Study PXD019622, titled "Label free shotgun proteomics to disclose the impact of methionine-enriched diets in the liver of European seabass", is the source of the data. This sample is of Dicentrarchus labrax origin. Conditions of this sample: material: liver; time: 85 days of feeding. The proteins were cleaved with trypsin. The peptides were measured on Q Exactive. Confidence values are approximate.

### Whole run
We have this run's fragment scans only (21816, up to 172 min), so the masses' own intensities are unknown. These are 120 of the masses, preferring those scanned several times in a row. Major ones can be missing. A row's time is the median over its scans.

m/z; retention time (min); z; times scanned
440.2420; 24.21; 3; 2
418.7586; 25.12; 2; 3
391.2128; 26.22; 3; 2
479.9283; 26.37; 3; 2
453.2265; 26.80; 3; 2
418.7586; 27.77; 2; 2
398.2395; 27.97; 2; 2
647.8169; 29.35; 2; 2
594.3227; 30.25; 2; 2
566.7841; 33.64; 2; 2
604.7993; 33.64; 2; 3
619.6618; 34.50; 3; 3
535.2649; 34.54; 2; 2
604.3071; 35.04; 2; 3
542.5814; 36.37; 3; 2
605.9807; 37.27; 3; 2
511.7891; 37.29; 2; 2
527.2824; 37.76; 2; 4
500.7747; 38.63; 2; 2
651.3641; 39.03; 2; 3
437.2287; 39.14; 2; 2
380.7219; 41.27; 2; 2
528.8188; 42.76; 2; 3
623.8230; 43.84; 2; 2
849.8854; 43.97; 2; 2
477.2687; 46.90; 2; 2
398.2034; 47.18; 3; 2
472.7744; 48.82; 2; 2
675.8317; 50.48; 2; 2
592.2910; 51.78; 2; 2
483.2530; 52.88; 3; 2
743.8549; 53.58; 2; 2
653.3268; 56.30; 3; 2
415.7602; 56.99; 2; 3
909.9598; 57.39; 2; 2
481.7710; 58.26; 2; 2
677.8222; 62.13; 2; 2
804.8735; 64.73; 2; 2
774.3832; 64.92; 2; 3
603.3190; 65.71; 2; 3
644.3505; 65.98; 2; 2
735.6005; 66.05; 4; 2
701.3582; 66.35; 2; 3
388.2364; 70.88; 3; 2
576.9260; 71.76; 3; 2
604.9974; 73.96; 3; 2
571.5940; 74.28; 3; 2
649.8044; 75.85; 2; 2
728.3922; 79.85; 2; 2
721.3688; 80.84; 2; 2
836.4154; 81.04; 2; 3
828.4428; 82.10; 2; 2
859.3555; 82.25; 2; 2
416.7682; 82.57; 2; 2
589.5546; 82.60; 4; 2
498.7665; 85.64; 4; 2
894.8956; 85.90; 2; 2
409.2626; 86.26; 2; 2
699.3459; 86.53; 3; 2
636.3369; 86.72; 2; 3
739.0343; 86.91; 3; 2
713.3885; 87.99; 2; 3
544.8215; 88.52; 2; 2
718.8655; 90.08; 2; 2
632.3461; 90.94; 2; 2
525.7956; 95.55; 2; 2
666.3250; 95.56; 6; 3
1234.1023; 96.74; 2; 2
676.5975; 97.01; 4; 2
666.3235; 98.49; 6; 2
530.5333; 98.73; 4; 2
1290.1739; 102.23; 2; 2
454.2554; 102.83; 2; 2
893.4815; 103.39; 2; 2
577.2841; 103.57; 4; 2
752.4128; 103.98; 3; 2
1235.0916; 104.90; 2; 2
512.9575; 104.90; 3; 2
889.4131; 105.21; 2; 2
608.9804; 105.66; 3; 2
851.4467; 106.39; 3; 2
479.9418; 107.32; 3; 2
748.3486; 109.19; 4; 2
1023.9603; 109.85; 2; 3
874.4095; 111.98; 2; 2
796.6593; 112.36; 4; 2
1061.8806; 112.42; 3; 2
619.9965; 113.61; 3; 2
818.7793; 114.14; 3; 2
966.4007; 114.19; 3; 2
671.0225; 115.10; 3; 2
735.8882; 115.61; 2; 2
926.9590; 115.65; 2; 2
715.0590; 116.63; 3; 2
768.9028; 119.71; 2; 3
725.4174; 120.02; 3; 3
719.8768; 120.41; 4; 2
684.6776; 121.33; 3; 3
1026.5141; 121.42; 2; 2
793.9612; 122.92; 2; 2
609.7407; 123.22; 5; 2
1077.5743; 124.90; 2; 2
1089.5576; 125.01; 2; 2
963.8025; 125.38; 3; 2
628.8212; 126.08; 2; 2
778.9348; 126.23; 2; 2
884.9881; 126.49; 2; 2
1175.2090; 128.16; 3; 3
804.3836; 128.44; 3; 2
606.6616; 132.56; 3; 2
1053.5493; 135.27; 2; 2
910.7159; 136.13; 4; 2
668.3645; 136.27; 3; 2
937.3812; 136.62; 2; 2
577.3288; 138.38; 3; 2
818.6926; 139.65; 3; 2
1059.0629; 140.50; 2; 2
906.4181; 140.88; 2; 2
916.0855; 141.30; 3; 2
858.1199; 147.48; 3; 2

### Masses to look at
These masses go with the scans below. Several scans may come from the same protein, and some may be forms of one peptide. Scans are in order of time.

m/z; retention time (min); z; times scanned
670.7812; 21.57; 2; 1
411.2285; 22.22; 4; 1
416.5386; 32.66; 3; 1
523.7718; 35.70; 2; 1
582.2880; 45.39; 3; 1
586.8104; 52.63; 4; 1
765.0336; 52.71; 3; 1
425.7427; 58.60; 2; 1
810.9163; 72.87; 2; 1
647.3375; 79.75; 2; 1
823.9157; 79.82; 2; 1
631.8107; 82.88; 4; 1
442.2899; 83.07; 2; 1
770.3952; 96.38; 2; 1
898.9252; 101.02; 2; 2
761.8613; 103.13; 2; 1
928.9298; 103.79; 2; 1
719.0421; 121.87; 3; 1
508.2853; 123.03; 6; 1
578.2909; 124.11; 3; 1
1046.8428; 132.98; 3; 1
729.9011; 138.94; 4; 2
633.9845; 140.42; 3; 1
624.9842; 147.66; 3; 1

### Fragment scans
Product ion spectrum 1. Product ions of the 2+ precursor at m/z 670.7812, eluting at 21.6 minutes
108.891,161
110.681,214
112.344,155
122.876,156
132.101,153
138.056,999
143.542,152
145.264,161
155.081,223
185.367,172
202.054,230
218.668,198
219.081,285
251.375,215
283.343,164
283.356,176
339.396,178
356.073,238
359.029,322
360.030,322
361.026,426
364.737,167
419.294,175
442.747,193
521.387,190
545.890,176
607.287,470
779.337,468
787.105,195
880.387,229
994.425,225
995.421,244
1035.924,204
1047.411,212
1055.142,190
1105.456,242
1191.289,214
Fragment annotation: [(607.287, "y5+"), (779.337, "y7+"), (880.387, "y8+"), (994.425, "y9+"), (219.081, "b2+"), (1105.456, "y10-NH3+"), (155.081, "b2-CH4SO+"), (995.421, "y9+ 13C")]
First choice: AM[+15.9949]QNTGDMETAR, 90%
From: Junction plakoglobin a (jupa, A0A8C4IQJ3)

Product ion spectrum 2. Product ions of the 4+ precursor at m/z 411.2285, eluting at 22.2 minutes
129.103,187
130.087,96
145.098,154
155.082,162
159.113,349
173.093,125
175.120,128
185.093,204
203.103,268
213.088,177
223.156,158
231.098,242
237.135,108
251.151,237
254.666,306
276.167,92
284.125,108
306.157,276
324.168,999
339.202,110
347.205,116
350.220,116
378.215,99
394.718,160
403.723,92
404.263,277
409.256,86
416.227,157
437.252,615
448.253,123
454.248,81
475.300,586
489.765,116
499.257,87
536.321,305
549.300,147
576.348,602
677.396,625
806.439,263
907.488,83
Fragment annotation: [(404.263, "y3+"), (475.300, "y4+"), (576.348, "y5+"), (677.396, "y6+"), (339.202, "y6++"), (806.439, "y7+"), (403.723, "y7++"), (907.488, "y8+"), (454.248, "y8++"), (489.765, "y9++"), (324.168, "b3+"), (437.252, "b4+"), (536.321, "b5+"), (129.103, "y1-H2O+"), (130.087, "y1-NH3+"), (394.718, "y7-H2O++"), (306.157, "b3-H2O+"), (159.113, "a2+"), (409.256, "a4+"), (145.098, "AT-CO internal"), (155.082, "AT-H2O internal"), (173.093, "AT internal"), (185.093, "TT-H2O internal"), (203.103, "TT internal"), (213.088, "TE-H2O internal"), (223.156, "HI-CO internal"), (231.098, "TE internal"), (237.135, "VH internal"), (251.151, "HI internal"), (350.220, "VHI internal")]
First choice: SVHIVQATETTATRK, 99%
From: Clathrin interactor 1a (clint1a, A0A8C4DP94)

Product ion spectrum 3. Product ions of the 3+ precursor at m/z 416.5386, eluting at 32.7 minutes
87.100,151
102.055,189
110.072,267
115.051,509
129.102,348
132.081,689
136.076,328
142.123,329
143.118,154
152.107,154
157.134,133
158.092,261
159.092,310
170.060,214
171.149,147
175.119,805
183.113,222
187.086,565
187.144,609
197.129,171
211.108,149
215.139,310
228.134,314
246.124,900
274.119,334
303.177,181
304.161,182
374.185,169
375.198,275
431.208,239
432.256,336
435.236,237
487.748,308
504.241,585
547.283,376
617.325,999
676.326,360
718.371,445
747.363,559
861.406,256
Fragment annotation: [(175.119, "y1+"), (304.161, "y2+"), (432.256, "y3+"), (547.283, "y4+"), (676.326, "y5+"), (747.363, "y6+"), (374.185, "y6++"), (861.406, "y7+"), (431.208, "y7++"), (487.748, "y8++"), (274.119, "b2+"), (158.092, "y1-NH3+"), (246.124, "a2+"), (102.055, "immonium E"), (159.092, "immonium W")]
First choice: SWLNAEDKER, 99%
From: Sulfotransferase (LOC127373582, A0A8C4HRN8)

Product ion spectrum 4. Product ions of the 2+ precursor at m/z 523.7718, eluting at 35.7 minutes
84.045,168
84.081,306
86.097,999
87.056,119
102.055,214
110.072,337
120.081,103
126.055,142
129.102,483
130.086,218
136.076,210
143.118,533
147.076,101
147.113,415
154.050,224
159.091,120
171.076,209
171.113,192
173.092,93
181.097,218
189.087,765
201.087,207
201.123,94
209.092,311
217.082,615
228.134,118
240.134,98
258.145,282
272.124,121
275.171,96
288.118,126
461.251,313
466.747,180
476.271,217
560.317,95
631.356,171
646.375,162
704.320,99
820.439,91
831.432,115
Fragment annotation: [(147.113, "y1+"), (476.271, "y4+"), (646.375, "y6+"), (820.439, "y8+"), (129.102, "y1-H2O+"), (130.086, "y1-NH3+"), (258.145, "y2-H2O+"), (209.092, "b2-H2O+"), (102.055, "a1+"), (272.124, "PSS internal"), (84.045, "immonium E-H2O"), (84.081, "immonium K-NH3"), (86.097, "immonium L/I")]
First choice: EPSSGLSLEK, 90%
From: Cordon-bleu WH2 repeat protein like 1 (cobll1b, A0A8C4HRX7)

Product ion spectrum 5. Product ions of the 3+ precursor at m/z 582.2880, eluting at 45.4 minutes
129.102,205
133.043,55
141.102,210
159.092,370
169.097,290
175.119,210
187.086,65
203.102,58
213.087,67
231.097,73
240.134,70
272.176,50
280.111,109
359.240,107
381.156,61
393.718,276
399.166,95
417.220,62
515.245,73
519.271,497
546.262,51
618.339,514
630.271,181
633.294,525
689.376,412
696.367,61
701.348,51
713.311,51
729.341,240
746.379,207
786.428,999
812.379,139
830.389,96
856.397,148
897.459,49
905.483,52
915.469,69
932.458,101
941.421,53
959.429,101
Fragment annotation: [(175.119, "y1+"), (359.240, "y3+"), (519.271, "y4+"), (618.339, "y5+"), (689.376, "y6+"), (786.428, "y7+"), (393.718, "y7++"), (915.469, "y8+"), (515.245, "b5+"), (630.271, "b6+"), (729.341, "b7+"), (830.389, "b8+"), (959.429, "b9+"), (897.459, "y8-H2O+"), (812.379, "b8-H2O+"), (941.421, "b9-H2O+"), (701.348, "a7+"), (141.102, "PA-CO internal"), (169.097, "PA internal"), (203.102, "TE-CO internal"), (213.087, "TE-H2O internal"), (231.097, "TE internal"), (133.043, "immonium C(cam)")]
First choice: AGEKEDVTEPAVC[+57.0215]ALR, 99%
From: Junction plakoglobin a (jupa, A0A8C4IQJ3)

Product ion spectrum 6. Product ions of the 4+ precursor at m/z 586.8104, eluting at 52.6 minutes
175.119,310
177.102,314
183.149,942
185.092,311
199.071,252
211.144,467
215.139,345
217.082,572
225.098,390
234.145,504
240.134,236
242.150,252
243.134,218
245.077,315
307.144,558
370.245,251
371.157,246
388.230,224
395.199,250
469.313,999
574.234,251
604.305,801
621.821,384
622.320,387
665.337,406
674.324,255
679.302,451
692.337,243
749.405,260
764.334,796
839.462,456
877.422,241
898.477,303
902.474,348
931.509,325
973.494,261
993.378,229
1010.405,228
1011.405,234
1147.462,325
Fragment annotation: [(234.145, "y2+"), (749.405, "y7+"), (973.494, "y9+"), (621.821, "y12++"), (665.337, "y13++"), (185.092, "b2+"), (692.337, "b7+"), (395.199, "b8++"), (902.474, "b9+"), (674.324, "b7-H2O+"), (622.320, "y12++ 13C")]
First choice: SPHSPVSPLLSPTASHSSVIESK, 90%
From: Cordon-bleu WH2 repeat protein like 1 (cobll1b, A0A8C4HRX7)
Likely interfering peptide: KQLVPGSEFPLHQENSNMC[+57.0215]K/4 at m/z 586.54, with y2+ 307.144, b3+ 370.245, b4+ 469.313, b8+ 839.462, y8+ 1010.405, y9+ 1147.462

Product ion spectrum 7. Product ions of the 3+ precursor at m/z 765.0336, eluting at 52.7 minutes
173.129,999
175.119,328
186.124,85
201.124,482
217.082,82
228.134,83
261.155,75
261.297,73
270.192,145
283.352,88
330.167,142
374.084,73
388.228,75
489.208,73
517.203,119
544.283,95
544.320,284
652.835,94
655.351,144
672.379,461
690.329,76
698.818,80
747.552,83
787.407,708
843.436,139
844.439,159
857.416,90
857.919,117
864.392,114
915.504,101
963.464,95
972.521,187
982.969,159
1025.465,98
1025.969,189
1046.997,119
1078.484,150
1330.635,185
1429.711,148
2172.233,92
Fragment annotation: [(175.119, "y1+"), (388.228, "y3+"), (544.320, "y5+"), (672.379, "y6+"), (787.407, "y7+"), (915.504, "y8+"), (972.521, "y9+"), (1330.635, "y12+"), (1429.711, "y13+"), (857.416, "y15++"), (1046.997, "y18++"), (201.124, "b2+"), (330.167, "b3+"), (864.392, "b7+"), (963.464, "b8+"), (1078.484, "b9+"), (655.351, "y6-NH3+"), (173.129, "a2+"), (186.124, "GK internal"), (217.082, "ES internal"), (517.203, "ESYH internal"), (857.919, "y15++ 13C")]
First choice: SLESYHFVDENGKDQGVNVR, 99%
From: Clathrin interactor 1a (clint1a, A0A8C4DP94)

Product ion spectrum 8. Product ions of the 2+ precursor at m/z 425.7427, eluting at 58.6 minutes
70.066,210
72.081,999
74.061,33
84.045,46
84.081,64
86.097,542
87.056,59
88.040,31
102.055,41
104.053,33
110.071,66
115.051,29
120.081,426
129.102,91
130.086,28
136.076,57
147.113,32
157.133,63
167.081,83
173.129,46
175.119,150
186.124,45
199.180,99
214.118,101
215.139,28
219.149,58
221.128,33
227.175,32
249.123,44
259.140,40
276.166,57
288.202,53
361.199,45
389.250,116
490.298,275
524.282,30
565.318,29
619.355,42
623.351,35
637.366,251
Fragment annotation: [(175.119, "y1+"), (276.166, "y2+"), (524.282, "y4+"), (637.366, "y5+"), (214.118, "b2+"), (259.140, "y2-NH3+"), (619.355, "y5-H2O+"), (87.056, "a1+"), (186.124, "a2+"), (215.139, "LT internal"), (221.128, "TF-CO internal"), (249.123, "TF internal"), (72.081, "immonium V"), (74.061, "immonium T"), (86.097, "immonium L/I"), (120.081, "immonium F")]
First choice: NVLTFTR, 90%
From: THAP domain containing 12b (thap12b, A0A8P4KL87)

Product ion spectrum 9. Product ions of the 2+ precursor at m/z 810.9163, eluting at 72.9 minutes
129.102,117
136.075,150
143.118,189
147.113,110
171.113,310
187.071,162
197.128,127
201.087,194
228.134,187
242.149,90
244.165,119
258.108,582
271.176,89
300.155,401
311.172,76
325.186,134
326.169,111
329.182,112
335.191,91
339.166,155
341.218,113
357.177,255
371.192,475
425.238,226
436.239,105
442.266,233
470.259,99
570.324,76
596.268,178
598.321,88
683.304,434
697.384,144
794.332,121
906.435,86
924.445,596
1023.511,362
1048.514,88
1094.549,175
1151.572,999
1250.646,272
Fragment annotation: [(147.113, "y1+"), (335.191, "y3+"), (436.239, "y4+"), (596.268, "y5+"), (683.304, "y6+"), (924.445, "y8+"), (1023.511, "y9+"), (1094.549, "y10+"), (1151.572, "y11+"), (1250.646, "y12+"), (171.113, "b2+"), (300.155, "b3+"), (371.192, "b4+"), (470.259, "b5+"), (598.321, "b7+"), (697.384, "b8+"), (129.102, "y1-H2O+"), (794.332, "y7-NH3+"), (906.435, "y8-H2O+"), (143.118, "a2+"), (442.266, "a5+"), (570.324, "a7+"), (187.071, "GE internal"), (201.087, "EA internal"), (228.134, "AVG internal"), (242.149, "LQ internal"), (258.108, "GEA internal"), (311.172, "LQS-H2O internal"), (329.182, "LQS internal"), (341.218, "VLQ internal"), (357.177, "GEAV internal")]
First choice: LGEAVGAVLQSC[+57.0215]TTSK, 99%
From: D-3-phosphoglycerate dehydrogenase (A0A8C4IME7)

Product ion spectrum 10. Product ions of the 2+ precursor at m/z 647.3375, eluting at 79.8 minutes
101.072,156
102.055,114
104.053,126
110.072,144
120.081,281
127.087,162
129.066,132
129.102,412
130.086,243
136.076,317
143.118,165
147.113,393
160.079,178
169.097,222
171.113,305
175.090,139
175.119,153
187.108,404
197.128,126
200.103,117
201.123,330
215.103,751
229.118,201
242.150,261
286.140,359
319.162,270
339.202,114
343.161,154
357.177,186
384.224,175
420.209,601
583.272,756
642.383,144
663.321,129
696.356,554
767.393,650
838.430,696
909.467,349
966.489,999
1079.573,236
Fragment annotation: [(147.113, "y1+"), (319.162, "y3+"), (420.209, "y4+"), (583.272, "y5+"), (696.356, "y6+"), (767.393, "y7+"), (838.430, "y8+"), (909.467, "y9+"), (966.489, "y10+"), (1079.573, "y11+"), (215.103, "b2+"), (129.102, "y1-H2O+"), (130.086, "y1-NH3+"), (187.108, "a2+"), (101.072, "GA-CO internal"), (129.066, "GA internal"), (143.118, "LG-CO internal"), (171.113, "LG internal"), (200.103, "GAA internal"), (201.123, "DL-CO internal"), (229.118, "DL internal"), (242.150, "LGA internal"), (286.140, "DLG internal"), (357.177, "DLGA internal"), (136.076, "immonium Y")]
First choice: VDLGAAALYTGDK, 99%
From: Clathrin interactor 1a (clint1a, A0A8C4DP94)

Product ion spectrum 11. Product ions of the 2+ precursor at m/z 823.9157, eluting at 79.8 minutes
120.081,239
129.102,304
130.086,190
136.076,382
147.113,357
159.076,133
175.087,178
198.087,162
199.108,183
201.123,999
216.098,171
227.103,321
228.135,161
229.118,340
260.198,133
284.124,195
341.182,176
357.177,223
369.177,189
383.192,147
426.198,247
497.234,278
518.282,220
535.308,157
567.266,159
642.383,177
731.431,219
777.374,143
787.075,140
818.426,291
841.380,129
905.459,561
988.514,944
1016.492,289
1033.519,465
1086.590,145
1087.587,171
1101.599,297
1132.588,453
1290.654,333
Fragment annotation: [(147.113, "y1+"), (260.198, "y2+"), (518.282, "y4+"), (818.426, "y7+"), (905.459, "y8+"), (1033.519, "y9+"), (1132.588, "y10+"), (1290.654, "y12+"), (229.118, "b2+"), (357.177, "b3+"), (129.102, "y1-H2O+"), (130.086, "y1-NH3+"), (1016.492, "y9-NH3+"), (426.198, "b4-H2O+"), (497.234, "b5-H2O+"), (201.123, "a2+"), (159.076, "SA internal"), (198.087, "QS-H2O internal"), (216.098, "QS internal"), (228.135, "VQ internal")]
First choice: DLQSAVQSSNVEELK, 99%
From: RAD50 homolog, double strand break repair protein (A0A8C4E4H1)

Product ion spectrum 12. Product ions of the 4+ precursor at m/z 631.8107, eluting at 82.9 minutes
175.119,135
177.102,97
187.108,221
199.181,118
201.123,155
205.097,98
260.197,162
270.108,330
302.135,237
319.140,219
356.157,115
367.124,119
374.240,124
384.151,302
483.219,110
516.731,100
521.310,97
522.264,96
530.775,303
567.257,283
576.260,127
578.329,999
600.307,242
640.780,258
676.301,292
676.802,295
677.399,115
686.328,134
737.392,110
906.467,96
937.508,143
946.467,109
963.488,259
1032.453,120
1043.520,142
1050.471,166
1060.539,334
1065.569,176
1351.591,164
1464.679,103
Fragment annotation: [(260.197, "y2+"), (374.240, "y3+"), (521.310, "y4+"), (578.329, "y5+"), (677.399, "y6+"), (906.467, "y8+"), (963.488, "y9+"), (1060.539, "y10+"), (530.775, "y10++"), (187.108, "b2+"), (1050.471, "b9+"), (576.260, "b10++"), (640.780, "b11++"), (1351.591, "b12+"), (676.301, "b12++"), (1464.679, "b13+"), (946.467, "y9-NH3+"), (1043.520, "y10-NH3+"), (522.264, "y10-NH3++"), (1032.453, "b9-H2O+"), (516.731, "b9-H2O++"), (567.257, "b10-H2O++"), (177.102, "GF-CO internal"), (201.123, "SL internal"), (205.097, "GF internal"), (270.108, "PGD internal"), (302.135, "TEA internal"), (319.140, "GFN internal"), (384.151, "PGDN internal"), (483.219, "PGDNV internal"), (676.802, "b12++ 13C")]
First choice: SVEMHHESLTEALPGDNVGFNIK, 99%
From: a variant or close relative of Elongation factor 1-alpha (LOC127358272, A0A8C4GTH8)

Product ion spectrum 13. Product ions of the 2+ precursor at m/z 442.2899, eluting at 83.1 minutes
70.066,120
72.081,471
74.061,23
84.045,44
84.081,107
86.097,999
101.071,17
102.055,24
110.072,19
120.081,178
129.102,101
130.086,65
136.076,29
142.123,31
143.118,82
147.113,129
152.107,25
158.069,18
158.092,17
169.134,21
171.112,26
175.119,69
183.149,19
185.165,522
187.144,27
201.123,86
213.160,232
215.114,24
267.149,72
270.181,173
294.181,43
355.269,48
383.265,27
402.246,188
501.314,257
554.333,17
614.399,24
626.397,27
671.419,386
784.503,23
Fragment annotation: [(175.119, "y1+"), (402.246, "y4+"), (501.314, "y5+"), (614.399, "y6+"), (671.419, "y7+"), (784.503, "y8+"), (213.160, "b2+"), (270.181, "b3+"), (383.265, "b4+"), (158.092, "y1-NH3+"), (215.114, "y2-NH3+"), (185.165, "a2+"), (355.269, "a4+"), (143.118, "LG-CO internal"), (171.112, "LG internal"), (72.081, "immonium V"), (86.097, "immonium L/I")]
First choice: VLGIVGLGR, 99%
From: D-3-phosphoglycerate dehydrogenase (A0A8C4IME7)

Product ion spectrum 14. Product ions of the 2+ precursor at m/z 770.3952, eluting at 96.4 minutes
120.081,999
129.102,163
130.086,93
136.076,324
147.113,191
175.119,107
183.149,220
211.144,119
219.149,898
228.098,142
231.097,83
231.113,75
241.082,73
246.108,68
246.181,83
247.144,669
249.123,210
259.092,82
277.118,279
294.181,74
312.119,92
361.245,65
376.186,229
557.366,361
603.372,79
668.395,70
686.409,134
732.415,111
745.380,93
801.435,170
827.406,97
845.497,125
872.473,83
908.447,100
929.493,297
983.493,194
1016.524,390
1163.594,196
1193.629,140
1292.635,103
Fragment annotation: [(147.113, "y1+"), (827.406, "y7+"), (983.493, "y9+"), (1193.629, "y11+"), (246.108, "b3+"), (129.102, "y1-H2O+"), (130.086, "y1-NH3+"), (228.098, "b3-H2O+"), (120.081, "immonium F")]
First choice: SSATPIGVSFNFGQK, 90%
From: Nuclear pore complex protein Nup50 (nup50, A0A8P4KTI9)
Likely interfering peptide: VFEFSGADEPTLVK/2 at m/z 769.89, with y2+ 246.181, b2+ 247.144, b3+ 376.186, y5+ 557.366, y6+ 686.409, y7+ 801.435, y8+ 872.473, y9+ 929.493, y10+ 1016.524, y11+ 1163.594, y12+ 1292.635

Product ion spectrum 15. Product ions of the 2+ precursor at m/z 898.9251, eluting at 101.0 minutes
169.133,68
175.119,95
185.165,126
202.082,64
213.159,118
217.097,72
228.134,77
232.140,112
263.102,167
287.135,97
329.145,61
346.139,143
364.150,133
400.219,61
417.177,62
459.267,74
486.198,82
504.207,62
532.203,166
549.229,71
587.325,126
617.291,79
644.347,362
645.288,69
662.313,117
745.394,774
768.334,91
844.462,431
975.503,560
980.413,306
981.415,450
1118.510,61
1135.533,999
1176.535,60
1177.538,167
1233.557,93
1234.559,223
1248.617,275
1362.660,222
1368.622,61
Fragment annotation: [(175.119, "y1+"), (232.140, "y2+"), (459.267, "y4+"), (587.325, "y6+"), (644.347, "y7+"), (745.394, "y8+"), (844.462, "y9+"), (975.503, "y10+"), (1135.533, "y11+"), (1248.617, "y12+"), (1362.660, "y13+"), (263.102, "b2+"), (364.150, "b3+"), (549.229, "b5+"), (662.313, "b6+"), (1118.510, "y11-NH3+"), (346.139, "b3-H2O+"), (417.177, "b4-H2O+"), (532.203, "b5-NH3+"), (645.288, "b6-NH3+"), (228.134, "NL internal"), (287.135, "TAN internal"), (400.219, "TANL internal")]
First choice: FDTANLC[+57.0215]MVTGGANLGR, 99%
From: Ribosomal protein S4 X-linked (rps4x, A0A8P4GPS9)

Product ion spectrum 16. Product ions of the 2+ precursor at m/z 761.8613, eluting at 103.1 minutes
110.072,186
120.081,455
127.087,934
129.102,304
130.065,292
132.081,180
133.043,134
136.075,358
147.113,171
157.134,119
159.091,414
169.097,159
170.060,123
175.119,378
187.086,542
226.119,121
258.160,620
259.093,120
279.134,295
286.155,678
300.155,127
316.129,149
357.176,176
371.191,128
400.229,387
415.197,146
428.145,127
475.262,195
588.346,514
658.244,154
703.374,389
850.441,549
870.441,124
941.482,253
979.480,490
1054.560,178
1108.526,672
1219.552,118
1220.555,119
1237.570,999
Fragment annotation: [(175.119, "y1+"), (475.262, "y4+"), (588.346, "y5+"), (703.374, "y6+"), (850.441, "y7+"), (979.480, "y8+"), (1108.526, "y9+"), (1237.570, "y10+"), (286.155, "b2+"), (415.197, "b3+"), (1219.552, "y10-H2O+"), (258.160, "a2+"), (259.093, "EE internal"), (316.129, "WE internal"), (120.081, "immonium F"), (159.091, "immonium W"), (1220.555, "y10-H2O+ 13C")]
First choice: VWEEEFDLNSVR, 99%
From: V-rel avian reticuloendotheliosis viral oncogene homolog A (A0A8P4KK93)

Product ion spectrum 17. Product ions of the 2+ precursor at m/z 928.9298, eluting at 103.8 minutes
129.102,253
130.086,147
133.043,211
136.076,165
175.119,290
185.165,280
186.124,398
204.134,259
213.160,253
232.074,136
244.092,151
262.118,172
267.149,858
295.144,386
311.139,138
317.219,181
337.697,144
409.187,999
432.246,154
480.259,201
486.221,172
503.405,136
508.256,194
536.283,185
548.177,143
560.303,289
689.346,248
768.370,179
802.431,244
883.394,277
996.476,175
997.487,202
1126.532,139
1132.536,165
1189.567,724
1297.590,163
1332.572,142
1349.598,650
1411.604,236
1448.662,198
Fragment annotation: [(204.134, "y2+"), (317.219, "y3+"), (432.246, "y4+"), (560.303, "y5+"), (689.346, "y6+"), (802.431, "y7+"), (1189.567, "y11+"), (1349.598, "y12+"), (1448.662, "y13+"), (295.144, "b2+"), (409.187, "b3+"), (508.256, "b4+"), (129.102, "y1-H2O+"), (130.086, "y1-NH3+"), (186.124, "y2-H2O+"), (1332.572, "y12-NH3+"), (267.149, "a2+"), (480.259, "a4+"), (244.092, "QD internal"), (262.118, "FN internal"), (486.221, "QDLE internal"), (133.043, "immonium C(cam)")]
First choice: FFNVC[+57.0215]GSQDLEQDLGK, 99%
From: RAD50 homolog, double strand break repair protein (A0A8C4E4H1)

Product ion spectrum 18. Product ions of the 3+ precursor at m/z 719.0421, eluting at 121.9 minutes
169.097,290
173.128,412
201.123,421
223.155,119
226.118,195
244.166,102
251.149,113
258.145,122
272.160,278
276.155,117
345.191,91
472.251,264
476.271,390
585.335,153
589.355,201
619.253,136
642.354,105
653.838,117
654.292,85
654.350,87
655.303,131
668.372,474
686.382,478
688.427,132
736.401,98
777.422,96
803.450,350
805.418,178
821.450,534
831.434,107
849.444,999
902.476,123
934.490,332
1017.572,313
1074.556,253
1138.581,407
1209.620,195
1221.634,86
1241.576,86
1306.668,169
Fragment annotation: [(276.155, "y2+"), (476.271, "y4+"), (589.355, "y5+"), (688.427, "y6+"), (803.450, "y7+"), (934.490, "y8+"), (1138.581, "y10+"), (1209.620, "y11+"), (1306.668, "y12+"), (653.838, "y12++"), (472.251, "b4+"), (585.335, "b5+"), (686.382, "b6+"), (849.444, "b7+"), (1074.556, "b10+"), (1221.634, "b11+"), (258.145, "y2-H2O+"), (668.372, "b6-H2O+"), (831.434, "b7-H2O+"), (821.450, "a7+"), (169.097, "PA internal"), (173.128, "IS-CO internal"), (201.123, "IS internal"), (226.118, "PAG internal"), (619.253, "PAGFMD internal")]
First choice: VRTDITYPAGFMDVISIEK, 99%
From: Ribosomal protein S4 X-linked (rps4x, A0A8P4GPS9)

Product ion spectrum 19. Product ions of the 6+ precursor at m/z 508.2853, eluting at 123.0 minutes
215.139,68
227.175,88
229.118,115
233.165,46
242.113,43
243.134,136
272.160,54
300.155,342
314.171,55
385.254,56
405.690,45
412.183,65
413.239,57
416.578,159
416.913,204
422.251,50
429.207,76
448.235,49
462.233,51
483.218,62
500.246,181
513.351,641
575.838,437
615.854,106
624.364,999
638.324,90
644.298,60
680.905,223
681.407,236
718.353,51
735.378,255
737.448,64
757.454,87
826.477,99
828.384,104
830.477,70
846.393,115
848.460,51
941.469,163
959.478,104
Fragment annotation: [(385.254, "y3+"), (513.351, "y4+"), (826.477, "y7+"), (575.838, "y10++"), (624.364, "y11++"), (416.578, "y11+++"), (680.905, "y12++"), (737.448, "y13++"), (830.477, "y15++"), (429.207, "b4+"), (500.246, "b5+"), (644.298, "b7+"), (846.393, "b9+"), (959.478, "b10+"), (615.854, "y11-NH3++"), (412.183, "b4-NH3+"), (483.218, "b5-NH3+"), (242.113, "b5-NH3++"), (828.384, "b9-H2O+"), (941.469, "b10-H2O+"), (215.139, "TL internal"), (227.175, "LL internal"), (229.118, "LD internal"), (243.134, "LE internal"), (300.155, "ALD internal"), (314.171, "LEA internal"), (413.239, "LDAI internal"), (422.251, "PPAR internal"), (638.324, "PARPTD internal"), (416.913, "y11+++ 13C"), (681.407, "y12++ 13C")]
First choice: KEGNASGTTLLEALDAILPPARPTDKPLR, 90%
From: Elongation factor 1-alpha (LOC127358272, A0A8C4GTH8)

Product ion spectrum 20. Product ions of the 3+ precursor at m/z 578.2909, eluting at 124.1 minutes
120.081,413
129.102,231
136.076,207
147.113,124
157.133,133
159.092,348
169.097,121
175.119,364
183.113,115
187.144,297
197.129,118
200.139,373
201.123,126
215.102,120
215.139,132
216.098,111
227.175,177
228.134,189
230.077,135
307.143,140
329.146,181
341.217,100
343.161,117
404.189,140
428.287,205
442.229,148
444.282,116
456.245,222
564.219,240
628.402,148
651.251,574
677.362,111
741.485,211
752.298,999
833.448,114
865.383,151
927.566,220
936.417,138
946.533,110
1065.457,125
Fragment annotation: [(175.119, "y1+"), (404.189, "y3+"), (564.219, "y4+"), (651.251, "y5+"), (752.298, "y6+"), (865.383, "y7+"), (936.417, "y8+"), (1065.457, "y9+"), (215.102, "b2+"), (329.146, "b3+"), (442.229, "b4+"), (341.217, "NIL internal"), (343.161, "DNI internal"), (456.245, "DNIL internal")]
First choice: VDNILIEAITSC[+57.0215]NDR, 99%
From: Heterochromatin protein 1-binding protein 3 (A0A8C4NHR9)

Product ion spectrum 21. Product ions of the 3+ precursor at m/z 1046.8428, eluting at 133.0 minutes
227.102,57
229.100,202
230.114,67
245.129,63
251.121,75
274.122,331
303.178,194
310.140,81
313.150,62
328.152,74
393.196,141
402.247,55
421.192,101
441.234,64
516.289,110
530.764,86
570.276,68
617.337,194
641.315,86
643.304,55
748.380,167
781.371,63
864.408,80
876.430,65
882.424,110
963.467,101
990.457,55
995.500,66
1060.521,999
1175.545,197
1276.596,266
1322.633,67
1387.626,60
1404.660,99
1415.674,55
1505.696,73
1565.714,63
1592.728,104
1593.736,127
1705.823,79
Fragment annotation: [(303.178, "y2+"), (402.247, "y3+"), (516.289, "y4+"), (617.337, "y5+"), (748.380, "y6+"), (876.430, "y7+"), (963.467, "y8+"), (1060.521, "y9+"), (530.764, "y9++"), (1175.545, "y10+"), (1276.596, "y11+"), (1404.660, "y12+"), (1505.696, "y13+"), (1592.728, "y14+"), (1705.823, "y15+"), (274.122, "b3+"), (421.192, "b4+"), (990.457, "b9+"), (1387.626, "y12-NH3+"), (1415.674, "b14-H2O+"), (393.196, "a4+"), (227.102, "PE internal"), (230.114, "TQ internal"), (245.129, "FP internal"), (310.140, "PET-H2O internal"), (313.150, "PSQ internal"), (328.152, "PET internal"), (441.234, "PETL internal"), (570.276, "PETLE internal"), (641.315, "PETLEA internal"), (1593.736, "y14+ 13C")]
First choice: AAMFPETLEAGTTILSTQTDPSQMTNVQR, 99%
From: Junction plakoglobin a (jupa, A0A8C4IQJ3)

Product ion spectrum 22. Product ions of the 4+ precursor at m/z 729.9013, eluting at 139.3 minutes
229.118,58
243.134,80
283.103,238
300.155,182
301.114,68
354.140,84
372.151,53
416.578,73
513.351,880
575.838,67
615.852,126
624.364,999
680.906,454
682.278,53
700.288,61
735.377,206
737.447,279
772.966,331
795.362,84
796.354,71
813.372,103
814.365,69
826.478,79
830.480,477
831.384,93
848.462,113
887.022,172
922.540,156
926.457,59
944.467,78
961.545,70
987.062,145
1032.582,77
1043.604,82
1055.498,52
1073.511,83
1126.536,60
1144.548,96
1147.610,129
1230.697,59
Compared with scan 19, this peptide measures about 128.09 Da lighter. The peaks in common include scan 19's y4+, y7+, y10++, y11++, y11+++, y12++, y13++ and y15++. Moved by the same mass: scan 19's b4+ to 301.114 (b3+ here), b5+ to 372.151 (b4+ here), b10+ to 831.384 (b9+ here).
Fragment annotation: [(513.351, "y4+"), (826.478, "y7+"), (575.838, "y10++"), (624.364, "y11++"), (416.578, "y11+++"), (680.906, "y12++"), (737.447, "y13++"), (772.966, "y14++"), (830.480, "y15++"), (887.022, "y16++"), (922.540, "y17++"), (987.062, "y18++"), (1043.604, "y19++"), (301.114, "b3+"), (372.151, "b4+"), (831.384, "b9+"), (944.467, "b10+"), (1073.511, "b11+"), (1144.548, "b12+"), (1230.697, "y11-NH3+"), (615.852, "y11-NH3++"), (283.103, "b3-H2O+"), (354.140, "b4-H2O+"), (700.288, "b8-H2O+"), (813.372, "b9-H2O+"), (814.365, "b9-NH3+"), (926.457, "b10-H2O+"), (1055.498, "b11-H2O+"), (1126.536, "b12-H2O+"), (229.118, "LD internal"), (243.134, "LE internal"), (300.155, "ALD internal")]
First choice: EGNASGTTLLEALDAILPPARPTDKPLR, 99%
From: Elongation factor 1-alpha (LOC127358272, A0A8C4GTH8)

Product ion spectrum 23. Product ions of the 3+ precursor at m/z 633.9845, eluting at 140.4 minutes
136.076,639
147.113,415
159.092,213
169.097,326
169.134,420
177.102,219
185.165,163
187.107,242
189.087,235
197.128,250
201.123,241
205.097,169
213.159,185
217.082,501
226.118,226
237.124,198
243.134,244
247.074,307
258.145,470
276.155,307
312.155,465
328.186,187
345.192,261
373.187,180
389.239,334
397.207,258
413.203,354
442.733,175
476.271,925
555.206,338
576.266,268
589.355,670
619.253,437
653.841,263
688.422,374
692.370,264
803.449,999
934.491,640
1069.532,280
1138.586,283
Relative to scan 18, the neutral mass is about 255.17 Da lighter. Shared peaks include scan 18's y2+, y4+, y5+, y6+, y7+, y8+, y10+ and y12++. Shifted by that mass: that scan's b4+ to 217.082 (b2+ here).
Fragment annotation: [(147.113, "y1+"), (276.155, "y2+"), (389.239, "y3+"), (476.271, "y4+"), (589.355, "y5+"), (688.422, "y6+"), (803.449, "y7+"), (934.491, "y8+"), (1138.586, "y10+"), (653.841, "y12++"), (217.082, "b2+"), (258.145, "y2-H2O+"), (312.155, "b3-H2O+"), (413.203, "b4-H2O+"), (576.266, "b5-H2O+"), (189.087, "a2+"), (169.097, "PA internal"), (177.102, "GF-CO internal"), (185.165, "VI-CO internal"), (201.123, "IS internal"), (205.097, "GF internal"), (213.159, "VI internal"), (226.118, "PAG internal"), (243.134, "IE internal"), (247.074, "MD internal"), (328.186, "DVI internal"), (373.187, "PAGF internal"), (619.253, "PAGFMD internal"), (136.076, "immonium Y")]
First choice: TDITYPAGFMDVISIEK, 99%
From: Ribosomal protein S4 X-linked (rps4x, A0A8P4GPS9)

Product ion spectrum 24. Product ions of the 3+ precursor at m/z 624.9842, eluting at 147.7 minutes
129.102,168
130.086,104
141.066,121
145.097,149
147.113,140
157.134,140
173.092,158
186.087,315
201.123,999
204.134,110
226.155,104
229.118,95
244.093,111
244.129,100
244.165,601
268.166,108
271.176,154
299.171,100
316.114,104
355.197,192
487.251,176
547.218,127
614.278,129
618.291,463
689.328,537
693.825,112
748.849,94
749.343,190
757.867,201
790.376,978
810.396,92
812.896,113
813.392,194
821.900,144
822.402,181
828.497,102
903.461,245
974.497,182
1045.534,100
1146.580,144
Fragment annotation: [(147.113, "y1+"), (244.165, "y2+"), (487.251, "y4+"), (244.129, "y4++"), (618.291, "y5+"), (689.328, "y6+"), (790.376, "y7+"), (903.461, "y8+"), (974.497, "y9+"), (1045.534, "y10+"), (1146.580, "y11+"), (186.087, "b3+"), (299.171, "b4+"), (614.278, "b7+"), (129.102, "y1-H2O+"), (130.086, "y1-NH3+"), (226.155, "y2-H2O+"), (355.197, "y3-H2O+"), (810.396, "b9-H2O+"), (271.176, "a4+"), (145.097, "TA-CO internal"), (173.092, "TA internal"), (244.093, "NE internal"), (316.114, "EDA internal")]
First choice: GGALEDAITAAITAMNEPK, 99%
From: Heterochromatin protein 1-binding protein 3 (A0A8C4NHR9)

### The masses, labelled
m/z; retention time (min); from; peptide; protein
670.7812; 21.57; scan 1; AM[+15.9949]QNTGDMETAR; jupa
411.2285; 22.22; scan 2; SVHIVQATETTATRK; clint1a
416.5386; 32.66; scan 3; SWLNAEDKER; Sulfotransferase (A0A8C4HRN8)
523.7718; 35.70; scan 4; EPSSGLSLEK; cobll1b
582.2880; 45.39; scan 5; AGEKEDVTEPAVC[+57.0215]ALR; jupa
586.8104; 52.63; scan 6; SPHSPVSPLLSPTASHSSVIESK; cobll1b
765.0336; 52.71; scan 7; SLESYHFVDENGKDQGVNVR; clint1a
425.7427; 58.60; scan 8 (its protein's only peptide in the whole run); NVLTFTR; thap12b (rests on one peptide)
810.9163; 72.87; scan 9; LGEAVGAVLQSC[+57.0215]TTSK; D-3-phosphoglycerate dehydrogenase (A0A8C4IME7)
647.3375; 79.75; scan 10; VDLGAAALYTGDK; clint1a
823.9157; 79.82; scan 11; DLQSAVQSSNVEELK; RAD50 homolog, double strand break repair protein (A0A8C4E4H1)
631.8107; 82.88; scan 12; SVEMHHESLTEALPGDNVGFNIK; a variant or close relative of Elongation factor 1-alpha (A0A8C4GTH8)
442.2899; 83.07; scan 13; VLGIVGLGR; D-3-phosphoglycerate dehydrogenase (A0A8C4IME7)
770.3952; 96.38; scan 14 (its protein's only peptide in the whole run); SSATPIGVSFNFGQK; nup50 (rests on one peptide)
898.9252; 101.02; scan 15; FDTANLC[+57.0215]MVTGGANLGR; rps4x
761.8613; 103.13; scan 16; VWEEEFDLNSVR; V-rel avian reticuloendotheliosis viral oncogene homolog A (A0A8P4KK93)
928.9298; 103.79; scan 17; FFNVC[+57.0215]GSQDLEQDLGK; RAD50 homolog, double strand break repair protein (A0A8C4E4H1)
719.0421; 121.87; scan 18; VRTDITYPAGFMDVISIEK; rps4x
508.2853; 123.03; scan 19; KEGNASGTTLLEALDAILPPARPTDKPLR; Elongation factor 1-alpha (A0A8C4GTH8)
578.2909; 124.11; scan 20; VDNILIEAITSC[+57.0215]NDR; Heterochromatin protein 1-binding protein 3 (A0A8C4NHR9)
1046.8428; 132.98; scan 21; AAMFPETLEAGTTILSTQTDPSQMTNVQR; jupa
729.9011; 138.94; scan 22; EGNASGTTLLEALDAILPPARPTDKPLR; Elongation factor 1-alpha (A0A8C4GTH8)
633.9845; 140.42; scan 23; TDITYPAGFMDVISIEK; rps4x
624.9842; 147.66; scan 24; GGALEDAITAAITAMNEPK; Heterochromatin protein 1-binding protein 3 (A0A8C4NHR9)

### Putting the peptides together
- Scans 1, 5 and 21: 3 peptides of Junction plakoglobin a (jupa, A0A8C4IQJ3). These scans cover residues 76-104, 181-192 and 434-449 of its 723 residues.
- Scans 2, 7 and 10: 3 peptides of Clathrin interactor 1a (clint1a, A0A8C4DP94). These scans cover residues 179-198, 333-347 and 355-367 of its 697 residues.
- Scans 4 and 6: 2 peptides of Cordon-bleu WH2 repeat protein like 1 (cobll1b, A0A8C4HRX7). These scans cover residues 929-938 and 976-998 of its 1041 residues.
- Scans 9 and 13: 2 peptides of D-3-phosphoglycerate dehydrogenase (A0A8C4IME7). These scans cover residues 147-155 and 335-350 of its 507 residues.
- Scans 11 and 17: 2 peptides of RAD50 homolog, double strand break repair protein (A0A8C4E4H1). These scans cover residues 488-502 and 630-645 of its 1313 residues.
- Scans 12, 19 and 22: 3 peptides of Elongation factor 1-alpha (LOC127358272, A0A8C4GTH8) or of its close relatives.
- Scans 15, 18 and 23: 3 peptides of Ribosomal protein S4 X-linked (rps4x, A0A8P4GPS9). These scans cover residues 135-153 and 234-250 of its 322 residues.
- Scans 20 and 24: 2 peptides of Heterochromatin protein 1-binding protein 3 (A0A8C4NHR9). These scans cover residues 126-140 and 292-310 of its 532 residues.